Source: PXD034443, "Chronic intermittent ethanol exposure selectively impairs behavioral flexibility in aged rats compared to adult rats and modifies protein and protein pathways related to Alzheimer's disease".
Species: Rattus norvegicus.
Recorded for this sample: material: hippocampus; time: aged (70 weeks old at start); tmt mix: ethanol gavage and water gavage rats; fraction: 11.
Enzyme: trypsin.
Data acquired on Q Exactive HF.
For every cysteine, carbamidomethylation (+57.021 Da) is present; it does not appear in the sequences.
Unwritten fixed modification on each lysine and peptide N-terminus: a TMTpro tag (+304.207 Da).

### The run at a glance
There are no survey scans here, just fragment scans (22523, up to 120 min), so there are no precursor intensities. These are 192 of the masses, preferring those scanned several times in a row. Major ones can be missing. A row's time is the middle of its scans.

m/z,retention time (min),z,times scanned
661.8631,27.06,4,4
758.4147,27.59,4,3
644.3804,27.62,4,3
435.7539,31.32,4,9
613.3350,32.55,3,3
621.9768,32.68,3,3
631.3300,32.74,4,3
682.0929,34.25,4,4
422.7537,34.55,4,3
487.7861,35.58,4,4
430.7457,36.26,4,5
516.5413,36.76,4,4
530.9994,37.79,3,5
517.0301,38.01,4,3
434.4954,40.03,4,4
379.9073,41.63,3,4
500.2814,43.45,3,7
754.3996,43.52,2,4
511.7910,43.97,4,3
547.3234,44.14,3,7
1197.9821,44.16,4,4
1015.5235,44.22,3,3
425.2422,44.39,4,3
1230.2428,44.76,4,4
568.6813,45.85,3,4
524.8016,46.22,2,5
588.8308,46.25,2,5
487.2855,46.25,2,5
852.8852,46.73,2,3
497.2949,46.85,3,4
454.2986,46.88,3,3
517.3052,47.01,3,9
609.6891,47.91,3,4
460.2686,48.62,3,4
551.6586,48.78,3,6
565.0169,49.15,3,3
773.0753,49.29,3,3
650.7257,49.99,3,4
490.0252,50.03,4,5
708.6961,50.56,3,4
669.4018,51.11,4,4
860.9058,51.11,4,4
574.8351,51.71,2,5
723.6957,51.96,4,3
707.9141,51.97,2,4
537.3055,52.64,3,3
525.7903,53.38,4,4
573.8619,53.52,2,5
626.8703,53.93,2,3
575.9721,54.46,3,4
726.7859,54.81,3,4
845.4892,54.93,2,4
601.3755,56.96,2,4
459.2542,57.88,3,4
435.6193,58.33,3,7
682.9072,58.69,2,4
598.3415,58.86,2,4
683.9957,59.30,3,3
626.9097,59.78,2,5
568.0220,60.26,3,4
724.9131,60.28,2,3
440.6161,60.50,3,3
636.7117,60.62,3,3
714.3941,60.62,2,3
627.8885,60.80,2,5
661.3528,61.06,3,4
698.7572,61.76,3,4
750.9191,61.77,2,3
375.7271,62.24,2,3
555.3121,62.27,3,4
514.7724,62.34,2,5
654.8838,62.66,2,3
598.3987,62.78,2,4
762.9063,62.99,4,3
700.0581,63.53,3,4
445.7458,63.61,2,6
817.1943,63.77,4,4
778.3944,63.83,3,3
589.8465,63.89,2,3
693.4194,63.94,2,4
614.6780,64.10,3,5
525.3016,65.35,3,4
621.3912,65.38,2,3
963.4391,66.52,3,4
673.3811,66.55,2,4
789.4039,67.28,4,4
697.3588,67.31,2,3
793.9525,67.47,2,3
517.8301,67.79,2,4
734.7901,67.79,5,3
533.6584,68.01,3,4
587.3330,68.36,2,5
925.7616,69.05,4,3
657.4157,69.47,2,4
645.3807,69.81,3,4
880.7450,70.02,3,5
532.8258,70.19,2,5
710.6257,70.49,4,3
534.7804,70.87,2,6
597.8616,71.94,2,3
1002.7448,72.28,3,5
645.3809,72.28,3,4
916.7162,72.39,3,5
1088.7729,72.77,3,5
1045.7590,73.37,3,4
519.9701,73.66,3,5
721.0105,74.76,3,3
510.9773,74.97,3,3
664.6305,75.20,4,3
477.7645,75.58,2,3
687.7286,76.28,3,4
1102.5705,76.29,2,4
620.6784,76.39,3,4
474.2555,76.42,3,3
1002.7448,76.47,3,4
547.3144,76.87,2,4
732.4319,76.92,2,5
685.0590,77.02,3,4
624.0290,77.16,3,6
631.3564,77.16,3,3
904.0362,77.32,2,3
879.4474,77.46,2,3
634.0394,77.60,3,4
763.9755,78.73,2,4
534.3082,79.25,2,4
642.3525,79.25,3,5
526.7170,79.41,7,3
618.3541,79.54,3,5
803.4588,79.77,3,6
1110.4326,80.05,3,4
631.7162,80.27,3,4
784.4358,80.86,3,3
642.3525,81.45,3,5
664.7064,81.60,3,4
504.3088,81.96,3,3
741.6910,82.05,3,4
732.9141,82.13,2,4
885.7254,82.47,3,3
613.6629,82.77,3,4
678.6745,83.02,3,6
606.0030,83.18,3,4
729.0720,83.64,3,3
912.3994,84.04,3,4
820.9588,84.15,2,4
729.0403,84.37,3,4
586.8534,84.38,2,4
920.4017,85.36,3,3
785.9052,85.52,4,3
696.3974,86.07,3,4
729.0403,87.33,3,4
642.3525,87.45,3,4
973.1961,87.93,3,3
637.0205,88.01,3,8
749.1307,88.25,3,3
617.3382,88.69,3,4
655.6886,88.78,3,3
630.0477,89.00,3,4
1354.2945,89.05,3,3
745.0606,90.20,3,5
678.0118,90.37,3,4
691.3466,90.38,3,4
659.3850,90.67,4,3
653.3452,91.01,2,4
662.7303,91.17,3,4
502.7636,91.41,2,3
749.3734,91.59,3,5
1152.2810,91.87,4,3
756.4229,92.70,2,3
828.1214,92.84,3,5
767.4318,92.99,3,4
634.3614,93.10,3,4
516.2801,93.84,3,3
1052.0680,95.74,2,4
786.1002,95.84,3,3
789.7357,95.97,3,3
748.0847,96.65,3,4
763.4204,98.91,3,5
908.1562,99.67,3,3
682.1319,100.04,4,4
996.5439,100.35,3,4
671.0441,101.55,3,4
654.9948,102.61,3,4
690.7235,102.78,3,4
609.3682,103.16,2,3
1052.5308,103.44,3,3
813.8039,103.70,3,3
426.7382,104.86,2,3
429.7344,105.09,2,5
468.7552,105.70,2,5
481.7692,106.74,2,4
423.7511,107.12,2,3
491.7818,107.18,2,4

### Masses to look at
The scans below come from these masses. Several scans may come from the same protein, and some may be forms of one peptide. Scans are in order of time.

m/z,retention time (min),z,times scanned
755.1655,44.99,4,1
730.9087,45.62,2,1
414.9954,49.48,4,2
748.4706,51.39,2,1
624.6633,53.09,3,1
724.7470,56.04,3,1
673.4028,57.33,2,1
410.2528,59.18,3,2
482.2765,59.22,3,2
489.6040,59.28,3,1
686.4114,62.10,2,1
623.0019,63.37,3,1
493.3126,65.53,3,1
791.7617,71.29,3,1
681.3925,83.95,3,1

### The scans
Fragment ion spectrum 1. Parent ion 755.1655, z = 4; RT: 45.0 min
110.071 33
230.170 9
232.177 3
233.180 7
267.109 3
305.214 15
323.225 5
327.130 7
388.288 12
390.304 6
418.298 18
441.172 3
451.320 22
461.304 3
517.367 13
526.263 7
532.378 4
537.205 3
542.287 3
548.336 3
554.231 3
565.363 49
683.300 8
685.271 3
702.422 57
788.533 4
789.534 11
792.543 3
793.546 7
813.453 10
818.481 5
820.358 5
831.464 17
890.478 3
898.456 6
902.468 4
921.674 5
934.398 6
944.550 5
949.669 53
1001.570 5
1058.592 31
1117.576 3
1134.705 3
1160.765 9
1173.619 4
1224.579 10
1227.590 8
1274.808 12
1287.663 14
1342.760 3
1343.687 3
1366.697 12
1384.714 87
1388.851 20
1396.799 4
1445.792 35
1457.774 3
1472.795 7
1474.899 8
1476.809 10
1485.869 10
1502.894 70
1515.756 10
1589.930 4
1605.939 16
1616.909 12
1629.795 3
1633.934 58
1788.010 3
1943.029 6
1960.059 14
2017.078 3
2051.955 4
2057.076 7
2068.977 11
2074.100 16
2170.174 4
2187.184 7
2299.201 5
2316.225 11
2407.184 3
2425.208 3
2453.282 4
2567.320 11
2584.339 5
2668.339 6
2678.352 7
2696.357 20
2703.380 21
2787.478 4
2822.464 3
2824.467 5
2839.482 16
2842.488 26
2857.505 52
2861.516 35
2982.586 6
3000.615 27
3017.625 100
Match: IVKPNNNNMPGGDGGLEHNK
P(correct): 99%
Next best: n/a
From: Muscarinic acetylcholine receptor M2 (Chrm2, P10980)
Peak assignments:
- 110.07: imm. H
- 267.11: int EH
- 305.21: whole tag
- 327.13: int PGGD
- 390.30: a1+
- 418.30: b1+
- 441.17: int PGGDGG
- 451.32: y1+
- 517.37: b2+
- 532.38: int VK
- 548.34: y2-NH3+
- 554.23: int PNNNN
- 565.36: y2+
- 685.27: int PNNNNM
- 702.42: y3+
- 813.45: y4-H2O+
- 831.46: y4+
- 921.67: a3+
- 944.55: y5+
- 949.67: b3+
- 1001.57: y6+
- 1058.59: y7+
- 1160.77: b5+
- 1173.62: y8+
- 1274.81: b6+
- 1287.66: y10+
- 1366.70: y11-H2O+
- 1384.71: y11+
- 1388.85: b7+
- 1474.90: a8+
- 1485.87: b8-NH3+
- 1502.89: b8+
- 1515.76: y12+
- 1605.94: a9+
- 1616.91: b9-NH3+
- 1629.80: y13+
- 1633.93: b9+
- 1788.01: b11+
- 1943.03: b13-NH3+
- 1960.06: b13+
- 2017.08: b14+
- 2051.96: y17-NH3+
- 2057.08: b15-NH3+
- 2068.98: y17+
- 2074.10: b15+
- 2170.17: b16-NH3+
- 2187.18: b16+
- 2299.20: b17-NH3+
- 2316.23: b17+
- 2453.28: b18+
- 2567.32: b19+
- 3017.63: p+

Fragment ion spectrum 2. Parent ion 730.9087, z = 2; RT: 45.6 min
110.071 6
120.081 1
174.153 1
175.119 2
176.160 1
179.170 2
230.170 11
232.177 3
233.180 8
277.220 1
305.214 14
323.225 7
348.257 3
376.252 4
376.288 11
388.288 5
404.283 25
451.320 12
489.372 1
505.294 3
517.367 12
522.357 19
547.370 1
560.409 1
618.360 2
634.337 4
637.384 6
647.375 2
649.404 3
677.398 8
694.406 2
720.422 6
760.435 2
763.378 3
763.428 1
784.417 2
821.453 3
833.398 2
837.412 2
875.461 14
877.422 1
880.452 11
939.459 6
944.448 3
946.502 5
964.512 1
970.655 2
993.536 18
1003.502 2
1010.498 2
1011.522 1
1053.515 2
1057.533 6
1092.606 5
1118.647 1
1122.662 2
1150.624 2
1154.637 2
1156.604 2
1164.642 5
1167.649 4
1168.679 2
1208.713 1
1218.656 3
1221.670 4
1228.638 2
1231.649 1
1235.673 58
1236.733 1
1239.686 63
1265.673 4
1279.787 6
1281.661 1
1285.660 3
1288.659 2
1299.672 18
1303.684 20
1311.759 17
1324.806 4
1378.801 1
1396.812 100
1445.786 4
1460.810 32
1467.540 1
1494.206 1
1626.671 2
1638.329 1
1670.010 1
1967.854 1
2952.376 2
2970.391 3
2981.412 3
Match: VLCM[Oxidation]DAK
P(correct): 99%
Next best: n/a
From: Succinate--CoA ligase [ADP-forming] subunit beta, mitochondrial (Sucla2, F1LM47)
Peak assignments:
- 305.21: whole tag
- 376.29: a1+
- 404.28: b1+
- 451.32: y1+
- 489.37: a2+
- 517.37: b2+
- 522.36: y2+
- 637.38: y3+
- 649.40: a3+
- 677.40: b3+
- 720.42: y4-CH4SO+
- 760.44: b4-CH4SO+
- 784.42: y4+
- 875.46: b5-CH4SO+
- 880.45: y5-CH4SO+
- 939.46: b5+
- 944.45: y5+
- 946.50: b6-CH4SO+
- 993.54: y6-CH4SO+
- 1010.50: b6+
- 1057.53: y6+
- 1460.81: p+

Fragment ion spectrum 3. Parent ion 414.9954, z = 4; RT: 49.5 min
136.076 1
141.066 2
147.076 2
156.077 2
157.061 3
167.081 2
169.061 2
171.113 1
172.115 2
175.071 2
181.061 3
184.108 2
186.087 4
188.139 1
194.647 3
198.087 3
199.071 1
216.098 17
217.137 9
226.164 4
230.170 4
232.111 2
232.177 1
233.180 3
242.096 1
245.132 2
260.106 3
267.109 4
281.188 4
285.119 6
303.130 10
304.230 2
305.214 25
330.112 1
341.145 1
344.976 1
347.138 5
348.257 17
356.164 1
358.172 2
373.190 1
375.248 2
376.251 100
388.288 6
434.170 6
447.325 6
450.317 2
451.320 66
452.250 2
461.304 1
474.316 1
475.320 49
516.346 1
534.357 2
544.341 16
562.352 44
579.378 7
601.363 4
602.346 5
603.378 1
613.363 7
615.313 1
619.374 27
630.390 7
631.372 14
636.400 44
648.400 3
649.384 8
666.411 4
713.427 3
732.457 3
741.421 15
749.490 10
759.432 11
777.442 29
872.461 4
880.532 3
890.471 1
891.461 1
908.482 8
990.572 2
Match: AVSSQMIGQK
P(correct): 99%
Next best: n/a
From: Succinate--CoA ligase [ADP-forming] subunit beta, mitochondrial (Sucla2, F1LM47)
Peak assignments:
- 147.08: int SS-CO
- 157.06: int SS-H2O
- 171.11: int IG
- 175.07: int SS
- 186.09: int GQ
- 198.09: int SQ-H2O
- 216.10: int SQ
- 217.14: int MI-CO
- 226.16: y1++
- 232.11: int QM-CO
- 245.13: int MI
- 260.11: int QM
- 285.12: int SSQ-H2O
- 303.13: int SSQ
- 305.21: whole tag
- 347.14: int SQM
- 348.26: a1+
- 373.19: int QMI
- 375.25: y4++
- 376.25: b1+
- 434.17: int SSQM
- 447.33: a2+
- 451.32: y1+
- 475.32: b2+
- 534.36: a3+
- 544.34: b3-H2O+
- 562.35: b3+
- 579.38: y2+
- 619.37: y3-NH3+
- 631.37: b4-H2O+
- 636.40: y3+
- 649.38: b4+
- 732.46: y4-NH3+
- 749.49: y4+
- 759.43: b5-H2O+
- 777.44: b5+
- 880.53: y5+
- 890.47: b6-H2O+
- 891.46: b6-NH3+
- 908.48: b6+

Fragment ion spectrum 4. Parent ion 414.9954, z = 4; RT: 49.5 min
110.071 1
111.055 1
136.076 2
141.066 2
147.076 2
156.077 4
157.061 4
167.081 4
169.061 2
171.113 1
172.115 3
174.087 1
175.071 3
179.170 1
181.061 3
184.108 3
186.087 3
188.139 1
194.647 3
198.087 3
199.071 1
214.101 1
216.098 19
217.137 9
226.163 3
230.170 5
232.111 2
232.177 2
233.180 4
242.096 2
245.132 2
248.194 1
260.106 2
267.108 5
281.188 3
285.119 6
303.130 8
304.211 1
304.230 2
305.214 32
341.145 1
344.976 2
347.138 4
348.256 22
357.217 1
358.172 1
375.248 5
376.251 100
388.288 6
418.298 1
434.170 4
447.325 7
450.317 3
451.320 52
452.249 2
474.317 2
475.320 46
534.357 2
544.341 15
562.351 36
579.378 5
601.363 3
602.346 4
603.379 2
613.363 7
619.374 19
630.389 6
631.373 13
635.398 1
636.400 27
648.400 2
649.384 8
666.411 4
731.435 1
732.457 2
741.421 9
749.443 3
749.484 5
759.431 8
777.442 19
Same precursor as scan 3 and at about the same time. Shared peaks include scan 3's b4+, b5+, y1+, y1++, y2+, y3+, y4+ and y4++.
Match: AVSSQMIGQK
P(correct): 99%
Next best: n/a
From: Succinate--CoA ligase [ADP-forming] subunit beta, mitochondrial (Sucla2, F1LM47)
Peak assignments:
- 147.08: int SS-CO
- 157.06: int SS-H2O
- 171.11: int IG
- 175.07: int SS
- 186.09: int GQ
- 198.09: int SQ-H2O
- 216.10: int SQ
- 217.14: int MI-CO
- 226.16: y1++
- 232.11: int QM-CO
- 245.13: int MI
- 260.11: int QM
- 285.12: int SSQ-H2O
- 303.13: int SSQ
- 305.21: whole tag
- 347.14: int SQM
- 348.26: a1+
- 375.25: y4++
- 376.25: b1+
- 434.17: int SSQM
- 447.33: a2+
- 451.32: y1+
- 475.32: b2+
- 534.36: a3+
- 544.34: b3-H2O+
- 562.35: b3+
- 579.38: y2+
- 619.37: y3-NH3+
- 631.37: b4-H2O+
- 636.40: y3+
- 649.38: b4+
- 732.46: y4-NH3+
- 749.44: a5+
- 749.48: y4+
- 759.43: b5-H2O+
- 777.44: b5+

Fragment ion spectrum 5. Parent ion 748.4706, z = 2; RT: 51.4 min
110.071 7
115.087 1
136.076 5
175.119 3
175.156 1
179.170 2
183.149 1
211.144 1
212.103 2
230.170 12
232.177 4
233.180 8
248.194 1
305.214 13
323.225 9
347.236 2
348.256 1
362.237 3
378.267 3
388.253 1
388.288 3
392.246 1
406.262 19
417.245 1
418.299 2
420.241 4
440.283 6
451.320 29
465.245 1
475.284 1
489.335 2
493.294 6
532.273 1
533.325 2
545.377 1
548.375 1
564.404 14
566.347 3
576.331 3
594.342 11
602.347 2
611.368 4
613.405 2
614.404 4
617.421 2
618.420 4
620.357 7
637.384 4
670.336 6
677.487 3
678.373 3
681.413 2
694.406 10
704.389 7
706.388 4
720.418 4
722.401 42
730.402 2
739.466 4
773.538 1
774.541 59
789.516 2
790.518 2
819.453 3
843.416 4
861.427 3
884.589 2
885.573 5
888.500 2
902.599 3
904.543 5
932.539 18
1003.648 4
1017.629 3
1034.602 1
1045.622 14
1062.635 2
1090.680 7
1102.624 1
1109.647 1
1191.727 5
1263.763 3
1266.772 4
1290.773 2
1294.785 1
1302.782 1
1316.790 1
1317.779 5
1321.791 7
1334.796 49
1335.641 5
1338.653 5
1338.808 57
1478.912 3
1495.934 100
Match: TSTQPLLK
P(correct): 99%
Next best: n/a
From: Solute carrier family 12 member 2 (Slc12a2, E9PTX9)
Peak assignments:
- 305.21: whole tag
- 378.27: a1+
- 406.26: b1+
- 451.32: y1+
- 475.28: b2-H2O+
- 493.29: b2+
- 564.40: y2+
- 566.35: a3+
- 576.33: b3-H2O+
- 594.34: b3+
- 677.49: y3+
- 694.41: a4+
- 704.39: b4-H2O+
- 722.40: b4+
- 739.47: p-H2O++
- 774.54: y4+
- 819.45: b5+
- 885.57: y5-NH3+
- 902.60: y5+
- 904.54: a6+
- 932.54: b6+
- 1003.65: y6+
- 1017.63: a7+
- 1045.62: b7+
- 1090.68: y7+
- 1495.93: p+

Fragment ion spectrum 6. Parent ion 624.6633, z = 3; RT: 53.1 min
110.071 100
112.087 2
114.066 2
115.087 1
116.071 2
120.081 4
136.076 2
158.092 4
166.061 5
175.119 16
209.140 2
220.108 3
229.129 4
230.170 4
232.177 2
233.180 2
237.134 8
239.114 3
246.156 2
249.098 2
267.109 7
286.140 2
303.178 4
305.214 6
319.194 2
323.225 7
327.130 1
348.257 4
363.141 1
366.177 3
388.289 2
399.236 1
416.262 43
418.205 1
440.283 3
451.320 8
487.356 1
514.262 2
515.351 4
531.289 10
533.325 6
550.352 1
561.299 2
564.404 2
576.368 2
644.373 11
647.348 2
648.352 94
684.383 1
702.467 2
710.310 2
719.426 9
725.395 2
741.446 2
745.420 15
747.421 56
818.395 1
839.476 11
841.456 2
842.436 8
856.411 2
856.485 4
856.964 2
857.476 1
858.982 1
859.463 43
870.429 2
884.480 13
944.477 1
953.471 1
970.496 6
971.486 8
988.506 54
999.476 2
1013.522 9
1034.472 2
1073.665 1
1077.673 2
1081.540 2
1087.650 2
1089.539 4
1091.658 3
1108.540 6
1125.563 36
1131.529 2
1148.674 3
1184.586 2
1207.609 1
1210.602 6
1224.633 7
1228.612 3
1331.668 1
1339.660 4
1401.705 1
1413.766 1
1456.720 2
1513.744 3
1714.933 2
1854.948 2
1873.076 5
Match: DLDVHENTIDGLAR
P(correct): 99%
Next best: n/a
From: Kunitz-type protease inhibitor 2 (Spint2, Q6P796)
Peak assignments:
- 110.07: imm. H
- 112.09: imm. R-NH3
- 158.09: y1-NH3+
- 175.12: y1+
- 209.14: int VH-CO
- 229.13: y2-NH3+
- 237.13: int VH
- 239.11: int HE-CO
- 246.16: y2+
- 249.10: int HE-H2O
- 267.11: int HE
- 286.14: int IDG
- 305.21: whole tag
- 366.18: int VHE
- 399.24: y4-NH3+
- 416.26: y4+
- 514.26: y5-NH3+
- 531.29: y5+
- 533.33: b2+
- 644.37: y6+
- 648.35: b3+
- 719.43: a4+
- 745.42: y7+
- 747.42: b4+
- 841.46: y8-H2O+
- 842.44: y8-NH3+
- 856.49: a5+
- 859.46: y8+
- 884.48: b5+
- 970.50: y9-H2O+
- 971.49: y9-NH3+
- 988.51: y9+
- 1013.52: b6+
- 1108.54: y10-NH3+
- 1125.56: y10+
- 1207.61: y11-NH3+
- 1210.60: b8-H2O+
- 1224.63: y11+
- 1228.61: b8+
- 1339.66: y12+
- 1456.72: b10+
- 1513.74: b11+

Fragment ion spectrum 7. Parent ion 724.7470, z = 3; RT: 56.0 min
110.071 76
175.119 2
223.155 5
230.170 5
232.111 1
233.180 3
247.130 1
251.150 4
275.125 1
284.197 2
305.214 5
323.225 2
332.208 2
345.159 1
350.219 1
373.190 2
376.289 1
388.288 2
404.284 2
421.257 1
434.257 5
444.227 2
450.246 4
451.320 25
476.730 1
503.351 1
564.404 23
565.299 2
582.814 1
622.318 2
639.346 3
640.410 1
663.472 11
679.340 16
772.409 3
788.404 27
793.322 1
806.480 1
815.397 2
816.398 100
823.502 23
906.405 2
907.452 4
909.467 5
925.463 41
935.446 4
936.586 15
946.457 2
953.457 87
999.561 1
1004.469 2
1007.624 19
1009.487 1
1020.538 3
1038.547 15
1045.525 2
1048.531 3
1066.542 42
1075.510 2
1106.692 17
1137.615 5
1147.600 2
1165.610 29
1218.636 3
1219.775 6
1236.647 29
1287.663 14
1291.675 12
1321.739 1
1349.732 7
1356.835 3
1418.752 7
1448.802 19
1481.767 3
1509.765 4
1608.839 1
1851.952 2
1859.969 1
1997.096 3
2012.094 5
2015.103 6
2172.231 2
Match: EMGGHHIVALCVLK
P(correct): 99%
Next best: n/a
From: Hypoxanthine-guanine phosphoribosyltransferase (Hprt1, P27605)
Peak assignments:
- 110.07: imm. H
- 223.16: int HI-CO
- 247.13: int HH-CO
- 251.15: int HI
- 275.13: int HH
- 284.20: int IVA
- 305.21: whole tag
- 345.16: int ALC
- 350.22: int HIV
- 373.19: int LCV
- 421.26: int HIVA
- 434.26: b1+
- 444.23: int VALC
- 451.32: y1+
- 564.40: y2+
- 565.30: b2+
- 622.32: b3+
- 663.47: y3+
- 679.34: b4+
- 788.40: a5+
- 806.48: y4-NH3+
- 816.40: b5+
- 823.50: y4+
- 925.46: a6+
- 935.45: b6-H2O+
- 936.59: y5+
- 953.46: b6+
- 1007.62: y6+
- 1038.55: a7+
- 1048.53: b7-H2O+
- 1066.54: b7+
- 1106.69: y7+
- 1137.62: a8+
- 1147.60: b8-H2O+
- 1165.61: b8+
- 1218.64: b9-H2O+
- 1219.78: y8+
- 1236.65: b9+
- 1321.74: a10+
- 1349.73: b10+
- 1356.84: y9+
- 1481.77: a11+
- 1509.77: b11+
- 1608.84: b12+
- 2172.23: p+

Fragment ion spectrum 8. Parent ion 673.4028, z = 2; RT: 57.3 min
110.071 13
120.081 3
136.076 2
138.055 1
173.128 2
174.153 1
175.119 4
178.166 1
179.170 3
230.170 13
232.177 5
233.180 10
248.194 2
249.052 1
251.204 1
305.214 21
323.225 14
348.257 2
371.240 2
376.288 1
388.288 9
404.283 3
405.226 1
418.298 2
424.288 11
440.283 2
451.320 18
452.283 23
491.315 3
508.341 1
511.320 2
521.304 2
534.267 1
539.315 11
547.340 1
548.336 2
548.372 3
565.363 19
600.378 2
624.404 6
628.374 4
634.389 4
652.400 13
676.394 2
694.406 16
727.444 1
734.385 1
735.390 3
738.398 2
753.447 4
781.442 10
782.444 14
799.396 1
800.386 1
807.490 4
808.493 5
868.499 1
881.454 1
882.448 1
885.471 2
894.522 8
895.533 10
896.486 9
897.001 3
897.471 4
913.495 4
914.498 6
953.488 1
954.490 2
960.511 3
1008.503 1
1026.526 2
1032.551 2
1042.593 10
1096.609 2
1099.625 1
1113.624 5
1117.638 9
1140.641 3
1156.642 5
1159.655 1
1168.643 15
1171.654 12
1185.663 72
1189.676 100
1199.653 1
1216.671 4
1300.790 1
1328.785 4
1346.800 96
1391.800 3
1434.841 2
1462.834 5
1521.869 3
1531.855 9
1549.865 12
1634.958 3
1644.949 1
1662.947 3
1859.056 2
Match: FLESGGK
P(correct): 99%
Next best: n/a
From: PTB domain-containing engulfment adapter protein 1 (Gulp1, Q5PQS4)
Peak assignments:
- 120.08: imm. F
- 305.21: whole tag
- 424.29: a1+
- 451.32: y1+
- 452.28: b1+
- 491.32: y2-NH3+
- 508.34: y2+
- 548.34: y3-NH3+
- 565.36: b2+
- 634.39: y4-H2O+
- 652.40: y4+
- 676.39: b3-H2O+
- 694.41: b3+
- 753.45: a4+
- 781.44: b4+
- 894.52: y6+

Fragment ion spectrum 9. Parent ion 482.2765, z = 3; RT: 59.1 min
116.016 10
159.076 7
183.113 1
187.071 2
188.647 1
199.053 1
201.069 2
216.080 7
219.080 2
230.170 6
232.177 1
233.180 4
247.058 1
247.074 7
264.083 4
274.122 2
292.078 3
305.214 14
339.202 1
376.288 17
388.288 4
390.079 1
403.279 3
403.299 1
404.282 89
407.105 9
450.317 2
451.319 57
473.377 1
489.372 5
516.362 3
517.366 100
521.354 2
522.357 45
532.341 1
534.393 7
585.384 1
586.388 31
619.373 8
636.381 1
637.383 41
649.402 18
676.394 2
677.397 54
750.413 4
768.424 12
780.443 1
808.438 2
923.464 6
Against scan 2, the neutral mass is about 16.00 Da lighter. Shared peaks include that scan's b1+, b2+, b3+, y1+, y2+ and y3+. Shifted by that mass: scan 2's b5+ to 923.46, y4+ to 768.42.
Match: VLCMDAK
P(correct): 99%
Next best: n/a
From: Succinate--CoA ligase [ADP-forming] subunit beta, mitochondrial (Sucla2, F1LM47)
Peak assignments:
- 159.08: int DA-CO
- 187.07: int DA
- 219.08: int MD-CO
- 247.07: int MD
- 264.08: int CM-CO
- 274.12: int LC
- 292.08: int CM
- 305.21: whole tag
- 376.29: a1+
- 404.28: b1+
- 407.11: int CMD
- 451.32: y1+
- 489.37: a2+
- 517.37: b2+
- 522.36: y2+
- 619.37: y3-H2O+
- 637.38: y3+
- 649.40: a3+
- 677.40: b3+
- 750.41: y4-H2O+
- 768.42: y4+
- 780.44: a4+
- 808.44: b4+
- 923.46: b5+

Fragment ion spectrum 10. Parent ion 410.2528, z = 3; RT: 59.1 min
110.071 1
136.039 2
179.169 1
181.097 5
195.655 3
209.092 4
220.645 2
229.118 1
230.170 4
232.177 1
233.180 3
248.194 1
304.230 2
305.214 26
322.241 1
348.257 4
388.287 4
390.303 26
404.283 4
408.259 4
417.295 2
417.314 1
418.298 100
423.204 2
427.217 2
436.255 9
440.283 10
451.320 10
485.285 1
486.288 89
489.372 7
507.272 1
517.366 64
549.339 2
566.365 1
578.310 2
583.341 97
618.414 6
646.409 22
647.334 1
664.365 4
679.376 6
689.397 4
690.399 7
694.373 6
Match: no peptide assigned

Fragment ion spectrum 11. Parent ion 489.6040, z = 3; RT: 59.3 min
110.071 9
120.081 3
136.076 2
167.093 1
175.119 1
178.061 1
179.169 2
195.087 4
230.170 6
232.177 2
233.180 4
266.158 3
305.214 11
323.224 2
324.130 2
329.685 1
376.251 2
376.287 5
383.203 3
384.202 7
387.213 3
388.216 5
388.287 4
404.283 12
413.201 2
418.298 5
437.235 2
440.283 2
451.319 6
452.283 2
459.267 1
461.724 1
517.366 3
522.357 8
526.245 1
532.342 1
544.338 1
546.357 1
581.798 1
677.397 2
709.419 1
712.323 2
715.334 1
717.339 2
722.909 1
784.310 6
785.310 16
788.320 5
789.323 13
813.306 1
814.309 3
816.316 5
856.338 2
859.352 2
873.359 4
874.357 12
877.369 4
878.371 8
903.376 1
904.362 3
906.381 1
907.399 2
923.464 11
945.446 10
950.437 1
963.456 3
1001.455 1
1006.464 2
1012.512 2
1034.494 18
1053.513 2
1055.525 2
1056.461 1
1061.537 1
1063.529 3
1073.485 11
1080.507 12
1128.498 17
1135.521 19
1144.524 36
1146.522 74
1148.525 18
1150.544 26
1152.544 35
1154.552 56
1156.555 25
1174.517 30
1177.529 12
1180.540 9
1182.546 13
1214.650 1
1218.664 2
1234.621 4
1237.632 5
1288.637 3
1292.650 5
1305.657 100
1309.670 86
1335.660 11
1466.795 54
Match: VLCMDAK + a sodium ion in place of a proton (+21.982 Da) (site open)
P(correct): 40%
Next best: n/a
From: Succinate--CoA ligase [ADP-forming] subunit beta, mitochondrial (Sucla2, F1LM47), if the peptide is right
Peak assignments:
- 305.21: whole tag
- 376.29: a1+
- 404.28: b1+
- 451.32: y1+
- 517.37: b2+
- 522.36: y2+
- 677.40: b3+
- 945.45: b5+
- 950.44: y5+
- 1063.53: y6+
- 1466.80: p+

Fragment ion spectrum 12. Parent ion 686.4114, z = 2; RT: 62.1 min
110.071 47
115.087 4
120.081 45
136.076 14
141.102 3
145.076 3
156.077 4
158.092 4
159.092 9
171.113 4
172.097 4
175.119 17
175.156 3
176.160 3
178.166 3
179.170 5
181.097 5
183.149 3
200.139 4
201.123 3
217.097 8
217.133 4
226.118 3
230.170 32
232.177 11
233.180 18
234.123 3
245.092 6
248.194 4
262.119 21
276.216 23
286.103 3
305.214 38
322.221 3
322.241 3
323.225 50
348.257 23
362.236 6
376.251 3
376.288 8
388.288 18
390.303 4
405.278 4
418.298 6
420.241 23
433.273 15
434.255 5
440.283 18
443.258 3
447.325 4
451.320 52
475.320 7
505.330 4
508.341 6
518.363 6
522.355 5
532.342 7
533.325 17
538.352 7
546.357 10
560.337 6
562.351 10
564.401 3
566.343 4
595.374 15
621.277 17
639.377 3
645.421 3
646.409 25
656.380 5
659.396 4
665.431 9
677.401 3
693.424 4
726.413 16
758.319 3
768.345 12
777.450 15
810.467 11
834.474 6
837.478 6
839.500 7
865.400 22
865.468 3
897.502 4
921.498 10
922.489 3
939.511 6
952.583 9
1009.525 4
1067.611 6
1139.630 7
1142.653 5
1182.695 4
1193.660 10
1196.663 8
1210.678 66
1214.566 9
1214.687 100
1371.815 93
Match: DLLMGSK
P(correct): 99%
Next best: n/a
From: Choline dehydrogenase, mitochondrial (Chdh, Q6UPE0)
Peak assignments:
- 305.21: whole tag
- 420.24: b1+
- 451.32: y1+
- 505.33: a2+
- 533.33: b2+
- 538.35: y2+
- 595.37: y3+
- 646.41: b3+
- 677.40: p-H2O++
- 726.41: y4+
- 777.45: b4+
- 834.47: b5+
- 839.50: y5+
- 921.50: b6+
- 952.58: y6+
- 1371.82: p+

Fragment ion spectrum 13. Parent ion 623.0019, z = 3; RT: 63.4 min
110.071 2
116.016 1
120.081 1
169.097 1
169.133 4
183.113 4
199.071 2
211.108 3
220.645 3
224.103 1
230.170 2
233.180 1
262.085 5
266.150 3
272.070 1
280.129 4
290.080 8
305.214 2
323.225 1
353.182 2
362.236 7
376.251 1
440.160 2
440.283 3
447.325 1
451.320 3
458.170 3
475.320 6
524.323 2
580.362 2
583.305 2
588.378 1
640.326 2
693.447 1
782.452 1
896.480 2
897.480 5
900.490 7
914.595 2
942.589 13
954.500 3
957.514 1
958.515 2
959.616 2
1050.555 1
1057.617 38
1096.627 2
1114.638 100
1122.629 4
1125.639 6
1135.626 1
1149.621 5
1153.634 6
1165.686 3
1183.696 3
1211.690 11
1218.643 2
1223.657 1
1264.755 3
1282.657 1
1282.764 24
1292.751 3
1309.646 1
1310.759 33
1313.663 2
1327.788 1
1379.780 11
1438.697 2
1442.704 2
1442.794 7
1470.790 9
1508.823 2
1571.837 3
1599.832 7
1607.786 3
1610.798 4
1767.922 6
Match: no reliable match

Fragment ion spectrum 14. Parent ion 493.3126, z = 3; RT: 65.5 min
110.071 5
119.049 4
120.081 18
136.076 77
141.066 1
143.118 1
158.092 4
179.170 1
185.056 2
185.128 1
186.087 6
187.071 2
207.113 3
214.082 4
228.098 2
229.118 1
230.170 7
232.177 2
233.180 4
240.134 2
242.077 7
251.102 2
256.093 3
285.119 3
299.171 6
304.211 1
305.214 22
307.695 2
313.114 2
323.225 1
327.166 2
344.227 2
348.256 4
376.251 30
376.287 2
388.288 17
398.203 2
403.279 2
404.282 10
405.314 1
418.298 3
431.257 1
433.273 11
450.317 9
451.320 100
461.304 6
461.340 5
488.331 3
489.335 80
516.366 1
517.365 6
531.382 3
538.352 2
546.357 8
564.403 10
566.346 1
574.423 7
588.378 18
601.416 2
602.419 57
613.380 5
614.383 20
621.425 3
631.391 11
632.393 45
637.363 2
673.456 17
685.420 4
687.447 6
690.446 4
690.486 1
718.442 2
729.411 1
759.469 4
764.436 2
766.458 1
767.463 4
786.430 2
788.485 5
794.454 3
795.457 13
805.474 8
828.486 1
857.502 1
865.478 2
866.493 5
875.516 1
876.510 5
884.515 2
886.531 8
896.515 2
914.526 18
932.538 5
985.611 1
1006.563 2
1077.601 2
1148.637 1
Match: ALIADS[Dehydrated]GLK
P(correct): 90%
Next best: n/a
From: Succinate--CoA ligase [ADP-forming] subunit beta, mitochondrial (Sucla2, F1LM47)
Peak assignments:
- 185.06: int DS[Dehydrated]
- 185.13: int IA
- 187.07: int AD
- 240.13: int S[Dehydrated]GL
- 242.08: int DS[Dehydrated]G
- 256.09: int ADS[Dehydrated]
- 305.21: whole tag
- 313.11: int ADS[Dehydrated]G
- 348.26: a1+
- 376.25: b1+
- 451.32: y1+
- 461.34: a2+
- 489.34: b2+
- 564.40: y2+
- 574.42: a3+
- 602.42: b3+
- 621.43: y3+
- 673.46: b4+
- 690.45: y4+
- 788.49: b5+
- 805.47: y5+
- 857.50: b6+
- 876.51: y6+
- 886.53: a7+
- 896.52: b7-H2O+
- 914.53: b7+

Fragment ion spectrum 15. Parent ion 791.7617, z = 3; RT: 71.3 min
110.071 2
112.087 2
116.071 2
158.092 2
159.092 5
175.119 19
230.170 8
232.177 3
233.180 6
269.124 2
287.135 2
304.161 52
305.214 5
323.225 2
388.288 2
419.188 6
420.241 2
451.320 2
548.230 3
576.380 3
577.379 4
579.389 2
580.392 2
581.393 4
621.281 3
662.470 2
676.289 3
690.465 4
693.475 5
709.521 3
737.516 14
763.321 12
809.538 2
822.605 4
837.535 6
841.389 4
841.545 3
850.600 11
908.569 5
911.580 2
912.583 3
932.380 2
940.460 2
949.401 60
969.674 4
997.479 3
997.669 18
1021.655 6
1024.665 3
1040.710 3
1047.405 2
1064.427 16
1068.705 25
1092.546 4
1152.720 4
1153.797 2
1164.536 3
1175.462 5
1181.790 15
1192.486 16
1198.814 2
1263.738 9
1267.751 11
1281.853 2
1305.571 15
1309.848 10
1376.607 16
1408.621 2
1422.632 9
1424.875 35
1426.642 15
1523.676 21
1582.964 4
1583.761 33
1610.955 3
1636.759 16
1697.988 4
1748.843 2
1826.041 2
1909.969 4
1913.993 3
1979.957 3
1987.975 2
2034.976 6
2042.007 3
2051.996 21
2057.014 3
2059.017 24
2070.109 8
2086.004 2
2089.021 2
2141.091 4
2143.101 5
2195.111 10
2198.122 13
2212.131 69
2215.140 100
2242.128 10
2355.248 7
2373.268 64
Match: KIFALQDWSQEDER
P(correct): 99%
Next best: n/a
From: Succinate--CoA ligase [ADP-forming] subunit beta, mitochondrial (Sucla2, F1LM47)
Peak assignments:
- 112.09: imm. R-NH3
- 158.09: y1-NH3+
- 159.09: imm. W
- 175.12: y1+
- 287.14: y2-NH3+
- 304.16: y2+
- 305.21: whole tag
- 419.19: y3+
- 548.23: y4+
- 676.29: y5+
- 709.52: a1+
- 737.52: b1+
- 763.32: y6+
- 822.61: a2+
- 850.60: b2+
- 932.38: y7-NH3+
- 949.40: y7+
- 969.67: a3+
- 997.67: b3+
- 1040.71: a4+
- 1047.41: y8-NH3+
- 1064.43: y8+
- 1068.71: b4+
- 1153.80: a5+
- 1175.46: y9-NH3+
- 1181.79: b5+
- 1192.49: y9+
- 1281.85: a6+
- 1305.57: y10+
- 1309.85: b6+
- 1376.61: y11+
- 1424.88: b7+
- 1523.68: y12+
- 1582.96: a8+
- 1610.96: b8+
- 1636.76: y13+
- 1697.99: b9+
- 1826.04: b10+
- 2070.11: b12+
- 2373.27: p+

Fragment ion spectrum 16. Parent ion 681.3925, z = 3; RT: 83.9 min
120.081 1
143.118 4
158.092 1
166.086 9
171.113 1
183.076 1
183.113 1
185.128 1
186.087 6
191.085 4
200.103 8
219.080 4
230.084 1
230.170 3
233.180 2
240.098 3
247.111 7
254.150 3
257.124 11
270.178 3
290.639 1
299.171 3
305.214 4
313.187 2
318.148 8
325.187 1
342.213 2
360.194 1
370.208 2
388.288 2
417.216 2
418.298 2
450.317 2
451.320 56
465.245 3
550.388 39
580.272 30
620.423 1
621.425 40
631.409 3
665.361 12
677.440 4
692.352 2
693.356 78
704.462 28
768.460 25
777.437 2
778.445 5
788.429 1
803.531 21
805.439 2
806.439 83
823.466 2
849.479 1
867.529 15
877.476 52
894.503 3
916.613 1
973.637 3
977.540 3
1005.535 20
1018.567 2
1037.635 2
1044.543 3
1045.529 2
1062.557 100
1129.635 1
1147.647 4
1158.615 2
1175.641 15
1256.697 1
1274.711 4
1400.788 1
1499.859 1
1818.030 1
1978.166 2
Match: CDIIAQGIVM[Oxidation]AVK
P(correct): 99%
Next best: n/a
From: Succinate--CoA ligase [ADP-forming] subunit beta, mitochondrial (Sucla2, F1LM47)
Peak assignments:
- 143.12: int GI-CO
- 158.09: int QG-CO
- 171.11: int GI
- 185.13: int IA
- 186.09: int QG
- 191.09: int M[Oxidation]A-CO
- 200.10: int AQ
- 219.08: int M[Oxidation]A
- 247.11: int VM[Oxidation]
- 257.12: int AQG
- 299.17: int QGI
- 305.21: whole tag
- 313.19: int IAQ
- 318.15: int VM[Oxidation]A
- 360.19: int IVM[Oxidation]
- 370.21: int IAQG
- 417.22: int GIVM[Oxidation]
- 451.32: y1+
- 465.25: b1+
- 550.39: y2+
- 580.27: b2+
- 621.43: y3+
- 665.36: a3+
- 693.36: b3+
- 704.46: y4-CH4SO+
- 768.46: y4+
- 778.45: a4+
- 788.43: b4-H2O+
- 803.53: y5-CH4SO+
- 806.44: b4+
- 849.48: a5+
- 867.53: y5+
- 877.48: b5+
- 916.61: y6-CH4SO+
- 973.64: y7-CH4SO+
- 977.54: a6+
- 1005.54: b6+
- 1037.64: y7+
- 1044.54: b7-H2O+
- 1045.53: b7-NH3+
- 1062.56: b7+
- 1147.65: a8+
- 1158.62: b8-NH3+
- 1175.64: b8+
- 1256.70: b9-H2O+
- 1274.71: b9+

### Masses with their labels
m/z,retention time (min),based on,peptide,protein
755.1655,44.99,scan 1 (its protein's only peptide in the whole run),IVKPNNNNMPGGDGGLEHNK,Chrm2 (rests on one peptide)
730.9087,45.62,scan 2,VLCM[Oxidation]DAK,Sucla2
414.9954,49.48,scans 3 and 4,AVSSQMIGQK,Sucla2
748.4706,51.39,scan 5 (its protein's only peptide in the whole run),TSTQPLLK,Slc12a2 (rests on one peptide)
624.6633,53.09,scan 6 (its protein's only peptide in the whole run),DLDVHENTIDGLAR,Spint2 (rests on one peptide)
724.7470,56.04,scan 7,EMGGHHIVALCVLK,Hprt1
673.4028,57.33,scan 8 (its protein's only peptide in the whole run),FLESGGK,Gulp1 (rests on one peptide)
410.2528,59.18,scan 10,unlabelled,-
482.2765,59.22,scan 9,VLCMDAK,Sucla2
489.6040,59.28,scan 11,"VLCMDAK and a sodium ion in place of a proton (+21.982 Da), position not fixed by the fragments (only a guess)","Sucla2, if the peptide is right"
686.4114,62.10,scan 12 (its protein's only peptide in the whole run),DLLMGSK,Chdh (rests on one peptide)
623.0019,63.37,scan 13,unlabelled,-
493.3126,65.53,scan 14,ALIADS[Dehydrated]GLK,Sucla2
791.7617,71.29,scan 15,KIFALQDWSQEDER,Sucla2
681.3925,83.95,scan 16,CDIIAQGIVM[Oxidation]AVK,Sucla2

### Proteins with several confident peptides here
- Scans 2, 3, 4, 9, 14, 15 and 16: 5 peptides of Succinate--CoA ligase [ADP-forming] subunit beta, mitochondrial (Sucla2, F1LM47). These scans cover residues 115-124, 253-259, 272-285, 369-381 and 403-411 of its 448 residues. Scan 11 may belong here too.